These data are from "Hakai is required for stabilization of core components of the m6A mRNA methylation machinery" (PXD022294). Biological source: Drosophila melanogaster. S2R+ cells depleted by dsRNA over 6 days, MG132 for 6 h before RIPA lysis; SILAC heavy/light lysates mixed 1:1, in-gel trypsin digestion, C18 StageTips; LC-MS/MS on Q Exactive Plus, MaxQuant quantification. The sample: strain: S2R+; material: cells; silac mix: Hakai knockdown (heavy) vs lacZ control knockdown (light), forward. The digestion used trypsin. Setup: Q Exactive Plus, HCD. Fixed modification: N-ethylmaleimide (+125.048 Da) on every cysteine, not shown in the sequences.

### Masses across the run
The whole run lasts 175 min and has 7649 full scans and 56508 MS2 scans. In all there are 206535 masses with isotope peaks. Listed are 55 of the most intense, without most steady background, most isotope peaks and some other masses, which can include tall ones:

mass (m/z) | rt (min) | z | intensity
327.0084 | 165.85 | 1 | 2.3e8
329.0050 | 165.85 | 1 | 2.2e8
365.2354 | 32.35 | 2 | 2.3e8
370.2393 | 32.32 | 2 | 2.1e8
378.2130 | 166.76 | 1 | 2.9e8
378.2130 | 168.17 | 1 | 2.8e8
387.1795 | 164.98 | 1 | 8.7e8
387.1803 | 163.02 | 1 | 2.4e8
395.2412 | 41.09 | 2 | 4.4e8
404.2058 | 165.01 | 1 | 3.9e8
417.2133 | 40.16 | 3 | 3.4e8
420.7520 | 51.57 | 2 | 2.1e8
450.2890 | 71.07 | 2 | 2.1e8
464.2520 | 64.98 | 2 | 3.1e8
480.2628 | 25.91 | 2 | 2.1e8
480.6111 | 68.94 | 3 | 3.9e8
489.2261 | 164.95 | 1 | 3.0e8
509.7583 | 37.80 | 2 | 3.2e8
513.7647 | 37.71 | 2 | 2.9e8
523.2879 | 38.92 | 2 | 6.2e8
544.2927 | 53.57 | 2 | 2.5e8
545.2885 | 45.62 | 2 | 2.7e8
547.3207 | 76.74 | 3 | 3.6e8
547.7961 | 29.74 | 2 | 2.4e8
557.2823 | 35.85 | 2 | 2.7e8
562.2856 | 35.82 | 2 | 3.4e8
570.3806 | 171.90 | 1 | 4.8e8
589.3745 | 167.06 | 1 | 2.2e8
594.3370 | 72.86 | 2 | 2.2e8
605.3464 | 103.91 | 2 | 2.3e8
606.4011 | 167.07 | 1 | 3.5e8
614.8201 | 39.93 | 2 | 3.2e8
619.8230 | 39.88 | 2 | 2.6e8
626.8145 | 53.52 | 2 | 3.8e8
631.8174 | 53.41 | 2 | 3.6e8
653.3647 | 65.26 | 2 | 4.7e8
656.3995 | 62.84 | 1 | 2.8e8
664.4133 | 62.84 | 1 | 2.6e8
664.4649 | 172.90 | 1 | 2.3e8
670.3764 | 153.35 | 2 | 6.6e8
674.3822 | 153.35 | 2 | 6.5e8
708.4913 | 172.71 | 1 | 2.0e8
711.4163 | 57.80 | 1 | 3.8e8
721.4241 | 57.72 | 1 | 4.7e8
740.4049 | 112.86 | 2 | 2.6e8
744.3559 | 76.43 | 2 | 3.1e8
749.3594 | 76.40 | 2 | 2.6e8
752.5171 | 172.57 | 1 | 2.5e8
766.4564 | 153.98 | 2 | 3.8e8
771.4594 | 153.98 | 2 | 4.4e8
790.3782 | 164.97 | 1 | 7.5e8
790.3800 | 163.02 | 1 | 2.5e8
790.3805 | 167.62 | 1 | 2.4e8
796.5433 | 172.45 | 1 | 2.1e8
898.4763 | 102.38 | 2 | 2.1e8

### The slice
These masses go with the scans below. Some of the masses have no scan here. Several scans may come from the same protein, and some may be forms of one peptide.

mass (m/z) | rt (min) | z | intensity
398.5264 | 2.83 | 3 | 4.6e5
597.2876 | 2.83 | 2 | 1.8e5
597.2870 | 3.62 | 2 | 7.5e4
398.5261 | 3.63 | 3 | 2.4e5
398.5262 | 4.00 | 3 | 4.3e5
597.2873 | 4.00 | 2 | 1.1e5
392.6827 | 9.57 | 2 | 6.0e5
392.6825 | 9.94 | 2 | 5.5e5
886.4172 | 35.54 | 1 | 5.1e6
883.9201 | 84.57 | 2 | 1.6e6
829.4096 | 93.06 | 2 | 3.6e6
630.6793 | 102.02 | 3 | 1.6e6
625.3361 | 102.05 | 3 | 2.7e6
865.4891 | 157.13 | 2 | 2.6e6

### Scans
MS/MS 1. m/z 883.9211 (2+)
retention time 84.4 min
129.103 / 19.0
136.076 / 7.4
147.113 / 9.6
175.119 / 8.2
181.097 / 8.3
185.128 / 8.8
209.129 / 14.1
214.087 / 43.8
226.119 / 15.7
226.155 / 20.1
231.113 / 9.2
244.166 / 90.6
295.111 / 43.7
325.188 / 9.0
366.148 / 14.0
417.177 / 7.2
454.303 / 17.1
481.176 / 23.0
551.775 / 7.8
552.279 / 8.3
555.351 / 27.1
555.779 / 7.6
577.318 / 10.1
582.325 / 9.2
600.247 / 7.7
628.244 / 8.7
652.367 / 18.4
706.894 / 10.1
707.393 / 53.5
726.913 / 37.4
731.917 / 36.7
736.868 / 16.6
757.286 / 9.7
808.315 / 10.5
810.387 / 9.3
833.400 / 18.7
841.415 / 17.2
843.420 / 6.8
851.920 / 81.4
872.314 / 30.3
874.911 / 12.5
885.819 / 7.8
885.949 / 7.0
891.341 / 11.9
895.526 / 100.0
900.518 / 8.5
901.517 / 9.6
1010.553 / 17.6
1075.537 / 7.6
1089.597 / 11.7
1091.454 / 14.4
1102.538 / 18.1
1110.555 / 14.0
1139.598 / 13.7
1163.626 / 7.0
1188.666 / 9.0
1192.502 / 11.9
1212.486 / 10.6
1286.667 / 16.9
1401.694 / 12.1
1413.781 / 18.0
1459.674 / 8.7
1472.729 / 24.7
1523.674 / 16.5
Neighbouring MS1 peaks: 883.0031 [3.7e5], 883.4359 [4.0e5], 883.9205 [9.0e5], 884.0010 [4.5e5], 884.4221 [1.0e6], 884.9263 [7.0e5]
Candidate: FM(ox)ADFEDPKDTPLPK [99%]
Source protein: U1 small nuclear ribonucleoprotein 70 kDa (snRNP-U1-70K, P17133)
Fragment annotation: y8 895.526 | y2 244.166 | prec-CH4SO++ 851.920 | b2 295.111 | b7 872.314 | y5 555.351 | y13 1472.729 | b4 481.176 | y2-H2O 226.155 | y1-H2O 129.103 | y6-H2O 652.367 | y9 1010.553 | y4 454.303 | y11 1286.667 | y13++ 736.868 | b13 1523.674 | b3 366.148 | y10 1139.598 | prec-H2O++ 874.911 | y12 1401.694 | b10 1212.486 | b7-CH4SO 808.315 | b6 757.286 | y1 147.113 | y14++ 810.387 | b2-CH4SO 231.113 | b5 628.244 | b13-CH4SO 1459.674 | a5 600.247 | b4-CH4SO 417.177

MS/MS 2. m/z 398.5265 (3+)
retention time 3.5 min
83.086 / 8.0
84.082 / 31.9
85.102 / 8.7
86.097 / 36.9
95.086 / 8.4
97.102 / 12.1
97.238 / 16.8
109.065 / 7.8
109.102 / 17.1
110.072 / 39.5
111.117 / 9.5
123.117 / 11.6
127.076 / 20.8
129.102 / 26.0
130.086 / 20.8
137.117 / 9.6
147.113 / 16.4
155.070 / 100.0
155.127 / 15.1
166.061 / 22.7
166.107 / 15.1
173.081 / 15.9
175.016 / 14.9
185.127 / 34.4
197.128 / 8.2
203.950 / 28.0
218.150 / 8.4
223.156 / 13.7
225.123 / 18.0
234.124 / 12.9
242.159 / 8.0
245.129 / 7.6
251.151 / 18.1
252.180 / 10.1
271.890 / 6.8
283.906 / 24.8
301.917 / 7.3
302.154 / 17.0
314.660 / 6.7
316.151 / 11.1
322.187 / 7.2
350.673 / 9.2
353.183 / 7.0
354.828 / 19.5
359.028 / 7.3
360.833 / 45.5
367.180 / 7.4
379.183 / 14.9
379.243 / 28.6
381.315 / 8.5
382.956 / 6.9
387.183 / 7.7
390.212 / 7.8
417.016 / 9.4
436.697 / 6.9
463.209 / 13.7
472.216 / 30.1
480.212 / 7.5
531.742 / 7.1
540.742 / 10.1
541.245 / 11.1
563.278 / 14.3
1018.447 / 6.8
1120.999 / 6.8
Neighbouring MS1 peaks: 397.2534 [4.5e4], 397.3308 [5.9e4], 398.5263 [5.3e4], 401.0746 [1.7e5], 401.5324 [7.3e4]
Candidate: LHAN(deam)GHSNGSAK [99%]
Source protein: Inositol-3-phosphate synthase (Inos, O97477)
Fragment annotation: y11+++ 360.833 | H immonium 110.072 | L/I immonium 86.097 | K-NH3 immonium 84.082 | y10++ 472.216 | y1-H2O 129.102 | y1-NH3 130.086 | b2 251.151 | y1 147.113 | y8++ 379.183 | y6 563.278 | a2 223.156 | y10-H2O++ 463.209 | y11++ iso1 541.245 | b6++ 316.151 | y11++ 540.742 | y7++ 350.673 | y2 218.150 | b3 322.187 | y11-H2O++ 531.742 | y9++ 436.697

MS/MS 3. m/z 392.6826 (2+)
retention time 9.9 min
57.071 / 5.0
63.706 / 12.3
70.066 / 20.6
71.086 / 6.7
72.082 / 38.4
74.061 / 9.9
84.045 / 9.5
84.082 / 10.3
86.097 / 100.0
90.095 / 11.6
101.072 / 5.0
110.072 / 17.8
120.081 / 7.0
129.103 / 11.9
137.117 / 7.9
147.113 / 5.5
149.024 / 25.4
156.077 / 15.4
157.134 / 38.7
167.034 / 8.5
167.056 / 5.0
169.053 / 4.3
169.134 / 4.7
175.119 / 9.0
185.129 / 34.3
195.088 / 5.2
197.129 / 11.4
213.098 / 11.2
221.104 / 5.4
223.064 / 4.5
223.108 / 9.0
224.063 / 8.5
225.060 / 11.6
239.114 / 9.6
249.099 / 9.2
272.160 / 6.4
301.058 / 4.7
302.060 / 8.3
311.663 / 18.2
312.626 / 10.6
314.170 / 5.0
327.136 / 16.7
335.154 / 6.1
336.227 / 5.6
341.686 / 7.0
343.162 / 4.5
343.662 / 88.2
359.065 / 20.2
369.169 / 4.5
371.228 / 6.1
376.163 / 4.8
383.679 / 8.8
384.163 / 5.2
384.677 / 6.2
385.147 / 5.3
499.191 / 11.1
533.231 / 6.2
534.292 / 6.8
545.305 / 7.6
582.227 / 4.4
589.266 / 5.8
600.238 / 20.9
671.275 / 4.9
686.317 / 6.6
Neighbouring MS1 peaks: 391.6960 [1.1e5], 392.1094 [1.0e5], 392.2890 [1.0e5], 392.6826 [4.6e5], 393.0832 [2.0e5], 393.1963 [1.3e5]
Candidate: LATN(deam)GNGH [70%] / LATNGN(deam)GH [25%]
The fragments leave the site open.
Source protein: Inositol-3-phosphate synthase (Inos, O97477)
Fragment annotation, assuming the first: L/I immonium 86.097 | a2 157.134 | b2 185.129 | y6 600.238 | H immonium 110.072 | y1 156.077 | y2 213.098 | y5 499.191 | T immonium 74.061 | prec-H2O++ 383.679 | y4 384.163 | y2-H2O 195.088 | y7 671.275 | y6-H2O 582.227

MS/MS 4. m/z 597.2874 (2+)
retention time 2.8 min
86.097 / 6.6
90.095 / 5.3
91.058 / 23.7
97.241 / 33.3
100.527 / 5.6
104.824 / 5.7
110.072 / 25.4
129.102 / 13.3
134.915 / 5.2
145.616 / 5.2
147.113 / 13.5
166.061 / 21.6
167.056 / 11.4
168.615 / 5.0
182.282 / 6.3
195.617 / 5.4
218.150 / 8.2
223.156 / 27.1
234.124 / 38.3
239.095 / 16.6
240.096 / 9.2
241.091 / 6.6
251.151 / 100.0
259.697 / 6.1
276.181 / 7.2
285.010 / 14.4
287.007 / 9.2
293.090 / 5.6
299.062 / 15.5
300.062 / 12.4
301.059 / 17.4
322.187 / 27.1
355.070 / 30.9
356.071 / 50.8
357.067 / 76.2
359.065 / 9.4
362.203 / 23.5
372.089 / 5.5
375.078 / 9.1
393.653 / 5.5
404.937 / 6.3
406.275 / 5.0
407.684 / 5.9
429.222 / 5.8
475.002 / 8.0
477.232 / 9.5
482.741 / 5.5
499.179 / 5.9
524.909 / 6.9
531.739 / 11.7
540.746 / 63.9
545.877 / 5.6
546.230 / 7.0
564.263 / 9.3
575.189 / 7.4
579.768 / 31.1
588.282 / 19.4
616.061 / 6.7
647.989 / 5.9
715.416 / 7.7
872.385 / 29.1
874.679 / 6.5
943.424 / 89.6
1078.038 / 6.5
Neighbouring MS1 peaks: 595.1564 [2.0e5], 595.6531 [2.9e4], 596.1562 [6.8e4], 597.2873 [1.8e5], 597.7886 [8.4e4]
Same neutral mass as scan 2, at another charge. A modification may sit on another residue here, which would move the fragments between the two sites. Shared peaks include scan 2's b2, b3, y1, y2 and y11++.
Candidate: LHANGHSN(deam)GSAK [98%]
Source protein: Inositol-3-phosphate synthase (Inos, O97477)
Fragment annotation: b2 251.151 | y10 943.424 | y11++ 540.746 | y9 872.385 | b3 322.187 | a2 223.156 | H immonium 110.072 | y4 362.203 | prec-H2O++ 588.282 | y1 147.113 | y1-H2O 129.102 | y11-H2O++ 531.739 | y5 477.232 | y6 564.263 | y2 218.150 | L/I immonium 86.097 | b8-H2O++ 407.684

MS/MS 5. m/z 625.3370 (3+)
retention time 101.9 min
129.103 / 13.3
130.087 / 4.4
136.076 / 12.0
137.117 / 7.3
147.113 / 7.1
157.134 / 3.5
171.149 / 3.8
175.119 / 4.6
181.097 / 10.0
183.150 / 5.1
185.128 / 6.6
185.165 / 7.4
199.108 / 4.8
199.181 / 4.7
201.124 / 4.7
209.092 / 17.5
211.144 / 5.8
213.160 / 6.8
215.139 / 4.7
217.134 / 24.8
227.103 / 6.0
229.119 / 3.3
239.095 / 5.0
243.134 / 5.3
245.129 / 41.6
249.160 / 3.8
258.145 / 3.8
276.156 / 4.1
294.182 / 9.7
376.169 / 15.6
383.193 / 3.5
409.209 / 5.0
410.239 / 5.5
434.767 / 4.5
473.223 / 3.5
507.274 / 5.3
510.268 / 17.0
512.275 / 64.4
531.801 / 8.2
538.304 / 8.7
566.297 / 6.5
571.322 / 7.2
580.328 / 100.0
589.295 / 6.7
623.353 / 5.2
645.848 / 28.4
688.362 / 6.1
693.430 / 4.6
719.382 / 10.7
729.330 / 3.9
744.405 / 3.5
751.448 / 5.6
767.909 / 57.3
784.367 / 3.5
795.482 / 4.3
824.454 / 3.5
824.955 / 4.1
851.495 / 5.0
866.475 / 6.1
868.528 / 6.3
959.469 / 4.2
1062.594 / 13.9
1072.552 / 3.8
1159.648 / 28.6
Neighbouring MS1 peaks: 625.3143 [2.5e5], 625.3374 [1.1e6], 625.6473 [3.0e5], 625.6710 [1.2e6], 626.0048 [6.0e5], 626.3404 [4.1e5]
Candidate: EPIPFMPPVDKLPHEK [99%]
Source protein: U1 small nuclear ribonucleoprotein 70 kDa (snRNP-U1-70K, P17133)
Fragment annotation: y10++ 580.328 | y13+++ 512.275 | y13++ 767.909 | int(PF) 245.129 | y10 1159.648 | y11++ 645.848 | int(PF-CO) 217.134 | b2-H2O 209.092 | y4 510.268 | int(PFM) 376.169 | y9 1062.594 | y1-H2O 129.103 | y12++ 719.382 | int(PPV) 294.182 | y9++ 531.801 | y10-H2O++ 571.322 | y1 147.113 | b5-H2O 566.297 | y7 866.475 | b2 227.103 | int(PI) 211.144 | y6 751.448 | y5 623.353 | int(PI-CO) 183.150 | int(PPVD) 409.209 | a2 199.108 | y1-NH3 130.087 | y14++ iso1 824.955 | y2 276.156 | y2-H2O 258.145 | int(PFMP) 473.223 | y14++ 824.454

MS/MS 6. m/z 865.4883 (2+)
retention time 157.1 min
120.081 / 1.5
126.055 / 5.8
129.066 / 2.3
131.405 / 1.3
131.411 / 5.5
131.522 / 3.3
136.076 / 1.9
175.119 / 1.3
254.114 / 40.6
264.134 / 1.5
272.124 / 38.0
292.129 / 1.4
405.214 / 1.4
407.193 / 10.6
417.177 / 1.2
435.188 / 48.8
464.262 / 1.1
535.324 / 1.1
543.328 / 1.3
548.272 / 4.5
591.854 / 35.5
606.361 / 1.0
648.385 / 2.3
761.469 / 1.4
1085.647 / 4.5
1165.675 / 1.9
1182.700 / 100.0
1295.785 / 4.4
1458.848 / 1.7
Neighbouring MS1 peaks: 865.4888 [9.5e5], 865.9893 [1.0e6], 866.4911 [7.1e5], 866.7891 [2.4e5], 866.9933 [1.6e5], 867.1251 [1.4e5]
Candidate: (ac)-TQYLPPNLLALFAAR [99%]
Source protein: U1 small nuclear ribonucleoprotein 70 kDa (snRNP-U1-70K, P17133)
Fragment annotation: y11 1182.700 | b3 435.188 | b2-H2O 254.114 | b2 272.124 | y11++ 591.854 | a3 407.193 | y10 1085.647 | b4 548.272 | y12 1295.785 | y6 648.385 | Y immonium 136.076 | y11-NH3 1165.675 | y13 1458.848 | F immonium 120.081 | int(QY-CO) 264.134 | int(QY) 292.129 | y7 761.469 | int(QYL) 405.214 | y10++ 543.328 | y1 175.119 | b3-H2O 417.177 | y4 464.262 | int(PPNLL) 535.324 | int(PPNLLA) 606.361

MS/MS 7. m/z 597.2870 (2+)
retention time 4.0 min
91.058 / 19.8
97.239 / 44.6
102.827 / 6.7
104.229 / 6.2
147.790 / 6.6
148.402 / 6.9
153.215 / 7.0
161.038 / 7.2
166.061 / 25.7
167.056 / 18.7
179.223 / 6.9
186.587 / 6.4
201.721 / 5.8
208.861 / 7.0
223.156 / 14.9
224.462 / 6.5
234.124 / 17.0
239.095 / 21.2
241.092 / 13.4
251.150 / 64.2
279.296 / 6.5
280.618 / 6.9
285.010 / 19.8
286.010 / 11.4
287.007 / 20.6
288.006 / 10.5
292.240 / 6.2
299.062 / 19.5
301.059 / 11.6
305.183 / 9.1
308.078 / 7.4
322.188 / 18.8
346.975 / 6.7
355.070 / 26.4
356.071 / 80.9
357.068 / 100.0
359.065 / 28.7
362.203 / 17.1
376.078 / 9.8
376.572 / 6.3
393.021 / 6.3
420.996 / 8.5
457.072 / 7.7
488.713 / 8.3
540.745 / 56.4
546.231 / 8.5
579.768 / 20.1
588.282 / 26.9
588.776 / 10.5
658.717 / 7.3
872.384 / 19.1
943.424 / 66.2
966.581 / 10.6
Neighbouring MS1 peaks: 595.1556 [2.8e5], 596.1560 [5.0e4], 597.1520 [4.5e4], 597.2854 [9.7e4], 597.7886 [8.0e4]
The same precursor as scan 4. Shared peaks include that scan's b2, b3, y4, y9, y10 and y11++.
Candidate: LHANGHSN(deam)GSAK [55%] / LHAN(deam)GHSNGSAK [35%]
The fragments leave the site open.
Source protein: Inositol-3-phosphate synthase (Inos, O97477)
Fragment annotation, assuming the first: y10 943.424 | b2 251.150 | y11++ 540.745 | prec-H2O++ 588.282 | y9 872.384 | b3 322.188 | y4 362.203 | a2 223.156 | prec-NH3++ 588.776 | y3 305.183 | b10++ 488.713

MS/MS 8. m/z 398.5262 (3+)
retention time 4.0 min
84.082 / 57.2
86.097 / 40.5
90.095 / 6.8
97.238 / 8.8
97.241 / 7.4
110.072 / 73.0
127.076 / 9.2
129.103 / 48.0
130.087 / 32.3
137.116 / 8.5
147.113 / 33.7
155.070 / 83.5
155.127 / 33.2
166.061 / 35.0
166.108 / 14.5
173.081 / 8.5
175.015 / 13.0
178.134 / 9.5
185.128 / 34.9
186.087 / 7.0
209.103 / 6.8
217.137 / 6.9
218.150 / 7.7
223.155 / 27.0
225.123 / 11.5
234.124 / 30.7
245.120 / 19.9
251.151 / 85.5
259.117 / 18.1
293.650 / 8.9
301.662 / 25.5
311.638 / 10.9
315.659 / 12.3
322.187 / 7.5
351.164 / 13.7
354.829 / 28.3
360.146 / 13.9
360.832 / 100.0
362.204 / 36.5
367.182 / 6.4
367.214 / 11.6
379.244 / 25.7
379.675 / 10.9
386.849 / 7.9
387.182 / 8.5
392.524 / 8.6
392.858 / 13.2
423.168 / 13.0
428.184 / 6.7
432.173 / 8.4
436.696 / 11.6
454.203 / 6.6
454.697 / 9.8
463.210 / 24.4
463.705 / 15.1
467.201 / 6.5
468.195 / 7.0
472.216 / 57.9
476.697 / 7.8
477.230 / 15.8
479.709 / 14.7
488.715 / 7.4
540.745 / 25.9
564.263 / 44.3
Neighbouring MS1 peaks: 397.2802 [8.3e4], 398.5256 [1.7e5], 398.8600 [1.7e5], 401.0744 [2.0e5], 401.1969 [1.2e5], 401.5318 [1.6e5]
Same precursor as scan 2 and at about the same time. A modification may sit on another residue here, which would move the fragments between the two sites. The peaks in common include that scan's b2, b3, y1, y2, y9++, y10++, y11++ and y11+++.
Candidate: LHANGHSN(deam)GSAK [99%]
Source protein: Inositol-3-phosphate synthase (Inos, O97477)
Fragment annotation: y11+++ 360.832 | b2 251.151 | H immonium 110.072 | y10++ 472.216 | K-NH3 immonium 84.082 | y1-H2O 129.103 | y6 564.263 | L/I immonium 86.097 | y4 362.204 | y1 147.113 | y1-NH3 130.087 | a2 223.155 | y11++ 540.745 | y10-H2O++ 463.210 | y5 477.230 | y10-NH3++ 463.705 | b10-H2O++ 479.709 | y7++ 351.164 | b6++ 315.659 | y9++ 436.696 | y8++ 379.675 | prec-H2O+++ 392.524 | y2 218.150 | b3 322.187 | b10++ 488.715 | int(AN) 186.087 | int(HA) 209.103 | y9-NH3++ 428.184

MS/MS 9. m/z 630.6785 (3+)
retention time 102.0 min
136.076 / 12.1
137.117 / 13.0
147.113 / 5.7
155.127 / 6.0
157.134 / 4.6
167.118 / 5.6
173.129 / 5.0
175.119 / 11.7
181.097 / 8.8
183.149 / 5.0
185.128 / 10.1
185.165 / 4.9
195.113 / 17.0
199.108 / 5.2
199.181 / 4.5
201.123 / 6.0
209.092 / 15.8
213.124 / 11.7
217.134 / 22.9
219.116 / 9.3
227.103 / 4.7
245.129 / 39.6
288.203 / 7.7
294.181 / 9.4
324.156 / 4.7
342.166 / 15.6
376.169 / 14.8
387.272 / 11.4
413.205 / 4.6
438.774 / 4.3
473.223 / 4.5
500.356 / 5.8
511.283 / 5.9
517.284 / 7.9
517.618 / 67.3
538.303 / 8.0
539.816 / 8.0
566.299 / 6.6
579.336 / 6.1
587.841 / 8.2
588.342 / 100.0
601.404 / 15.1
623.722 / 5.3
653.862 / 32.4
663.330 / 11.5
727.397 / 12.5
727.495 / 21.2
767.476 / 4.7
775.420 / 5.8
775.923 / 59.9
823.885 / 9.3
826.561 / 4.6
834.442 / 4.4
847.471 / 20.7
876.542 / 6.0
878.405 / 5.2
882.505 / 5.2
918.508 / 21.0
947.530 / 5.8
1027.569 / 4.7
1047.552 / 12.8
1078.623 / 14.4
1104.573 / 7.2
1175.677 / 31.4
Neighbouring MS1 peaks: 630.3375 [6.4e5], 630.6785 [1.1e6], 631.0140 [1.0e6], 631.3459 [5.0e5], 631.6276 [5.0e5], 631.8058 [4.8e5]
Compared with scan 5, the neutral mass is about 16.02 Da heavier. The peaks in common include that scan's b2. Moved by the same mass, divided by the ion's charge: scan 5's y6 to 767.476, y7 to 882.505, y9 to 1078.623, y9++ to 539.816, y10 to 1175.677.
Candidate: EPIPFMPPVDK(+8)LPHEK(+8) [99%]
Source protein: U1 small nuclear ribonucleoprotein 70 kDa (snRNP-U1-70K, P17133)
Fragment annotation: y10++ 588.342 | y13+++ 517.618 | y13++ 775.923 | y11++ 653.862 | y10 1175.677 | b2-H2O 209.092 | int(PFM) 376.169 | y9 1078.623 | y1-H2O 137.117 | y12++ 727.397 | int(PPV) 294.181 | y9++ 539.816 | b5-H2O 566.299 | y10-H2O++ 579.336 | y1 155.127 | y7 882.505 | a2 199.108 | b2 227.103 | y6 767.476 | int(PFMP) 473.223

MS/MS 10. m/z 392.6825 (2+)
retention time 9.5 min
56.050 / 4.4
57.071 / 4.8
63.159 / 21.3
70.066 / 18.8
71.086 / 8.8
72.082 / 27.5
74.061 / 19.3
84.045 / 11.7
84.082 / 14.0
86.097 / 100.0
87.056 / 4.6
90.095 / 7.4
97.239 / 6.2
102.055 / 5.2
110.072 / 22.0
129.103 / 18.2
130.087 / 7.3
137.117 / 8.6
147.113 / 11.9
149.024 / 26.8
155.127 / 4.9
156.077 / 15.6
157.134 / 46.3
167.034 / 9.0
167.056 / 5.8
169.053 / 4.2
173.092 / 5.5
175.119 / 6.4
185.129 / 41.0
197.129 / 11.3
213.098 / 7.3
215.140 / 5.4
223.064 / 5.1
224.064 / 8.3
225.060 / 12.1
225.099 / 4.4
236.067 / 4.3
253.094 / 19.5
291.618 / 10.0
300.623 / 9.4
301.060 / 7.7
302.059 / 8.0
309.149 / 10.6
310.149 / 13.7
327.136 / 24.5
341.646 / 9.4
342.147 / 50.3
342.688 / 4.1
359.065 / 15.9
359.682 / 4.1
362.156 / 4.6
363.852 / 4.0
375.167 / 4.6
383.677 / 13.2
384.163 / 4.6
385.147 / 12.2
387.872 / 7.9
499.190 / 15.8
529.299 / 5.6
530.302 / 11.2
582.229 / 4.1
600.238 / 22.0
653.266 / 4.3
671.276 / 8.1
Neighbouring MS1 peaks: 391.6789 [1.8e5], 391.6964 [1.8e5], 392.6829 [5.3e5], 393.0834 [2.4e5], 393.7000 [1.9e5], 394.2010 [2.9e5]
Candidate: LATN(deam)GNGH [55%] / LATNGN(deam)GH [40%]
The fragments leave the site open.
Source protein: Inositol-3-phosphate synthase (Inos, O97477)
Fragment annotation, assuming the first: L/I immonium 86.097 | a2 157.134 | b2 185.129 | H immonium 110.072 | y6 600.238 | T immonium 74.061 | y5 499.190 | y1 156.077 | prec-H2O++ 383.677 | y6-H2O++ 291.618 | y6++ 300.623 | y7 671.276 | y2 213.098 | int(AT) 173.092 | N immonium 87.056 | y4 384.163 | y7-H2O 653.266 | y6-H2O 582.229

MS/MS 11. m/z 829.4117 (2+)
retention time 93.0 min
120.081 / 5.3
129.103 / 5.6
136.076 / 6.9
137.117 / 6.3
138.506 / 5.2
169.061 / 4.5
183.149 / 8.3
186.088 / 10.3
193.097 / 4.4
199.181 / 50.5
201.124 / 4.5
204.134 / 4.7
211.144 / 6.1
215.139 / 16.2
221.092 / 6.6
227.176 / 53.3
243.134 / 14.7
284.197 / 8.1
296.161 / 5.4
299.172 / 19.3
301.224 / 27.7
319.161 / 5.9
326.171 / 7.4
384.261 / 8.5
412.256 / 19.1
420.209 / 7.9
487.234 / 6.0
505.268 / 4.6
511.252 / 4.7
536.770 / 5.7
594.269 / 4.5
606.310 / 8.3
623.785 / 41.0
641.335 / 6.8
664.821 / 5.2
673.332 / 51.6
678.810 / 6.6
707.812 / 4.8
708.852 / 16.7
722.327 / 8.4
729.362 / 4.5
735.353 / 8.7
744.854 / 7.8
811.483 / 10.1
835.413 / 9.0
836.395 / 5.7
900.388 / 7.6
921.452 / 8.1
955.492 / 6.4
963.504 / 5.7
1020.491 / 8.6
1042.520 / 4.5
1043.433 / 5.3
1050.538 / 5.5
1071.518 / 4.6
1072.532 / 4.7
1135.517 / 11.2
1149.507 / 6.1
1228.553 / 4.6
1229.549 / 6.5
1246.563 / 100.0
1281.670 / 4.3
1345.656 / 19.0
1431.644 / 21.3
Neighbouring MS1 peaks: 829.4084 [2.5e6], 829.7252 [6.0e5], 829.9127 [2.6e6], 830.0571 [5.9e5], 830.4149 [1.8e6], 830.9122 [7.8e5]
Candidate: ILGQPCSVESVTN(deam)GK [98%]
Source protein: Inositol-3-phosphate synthase (Inos, O97477)
Fragment annotation: y11 1246.563 | b2 227.176 | a2 199.181 | y11++ 623.785 | y13 1431.644 | int(LGQ) 299.172 | b4 412.256 | int(GQ) 186.088 | y7 735.353 | a4 384.261 | y6 606.310 | y9 921.452 | b3 284.197 | y4 420.209 | y12-H2O++ 678.810 | y11-H2O iso1 1229.549 | y10 1149.507 | y3 319.161 | y1-H2O 129.103 | y13-NH3++ 707.812 | y2 204.134 | y11-H2O 1228.553 | int(VT) 201.124

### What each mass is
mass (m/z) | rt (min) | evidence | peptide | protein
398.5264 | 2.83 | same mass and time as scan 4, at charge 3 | LHANGHSN(deam)GSAK | Inos
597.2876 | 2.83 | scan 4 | LHANGHSN(deam)GSAK | Inos
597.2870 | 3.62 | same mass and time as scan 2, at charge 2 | LHAN(deam)GHSNGSAK | Inos
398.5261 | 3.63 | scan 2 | LHAN(deam)GHSNGSAK | Inos
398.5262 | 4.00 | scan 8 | LHANGHSN(deam)GSAK | Inos
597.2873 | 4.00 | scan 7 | LHANGHSN(deam)GSAK (site uncertain) | Inos
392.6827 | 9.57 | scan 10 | LATN(deam)GNGH (site uncertain) | Inos
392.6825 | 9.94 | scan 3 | LATN(deam)GNGH (site uncertain) | Inos
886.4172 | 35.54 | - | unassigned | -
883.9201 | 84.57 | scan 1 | FM(ox)ADFEDPKDTPLPK | snRNP-U1-70K
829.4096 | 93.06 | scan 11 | ILGQPCSVESVTN(deam)GK | Inos
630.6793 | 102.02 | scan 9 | EPIPFMPPVDK(+8)LPHEK(+8) | snRNP-U1-70K
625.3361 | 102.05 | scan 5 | EPIPFMPPVDKLPHEK | snRNP-U1-70K
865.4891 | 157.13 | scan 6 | (ac)-TQYLPPNLLALFAAR | snRNP-U1-70K

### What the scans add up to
- Scans 1, 5, 6 and 9: 3 peptides of U1 small nuclear ribonucleoprotein 70 kDa (snRNP-U1-70K, P17133). These scans cover residues 2-32 and 43-57 of its 448 residues.
- Scans 2, 3, 4, 7, 8, 10 and 11: 3 peptides of Inositol-3-phosphate synthase (Inos, O97477). These scans cover residues 530-544 and 546-565 of its 565 residues.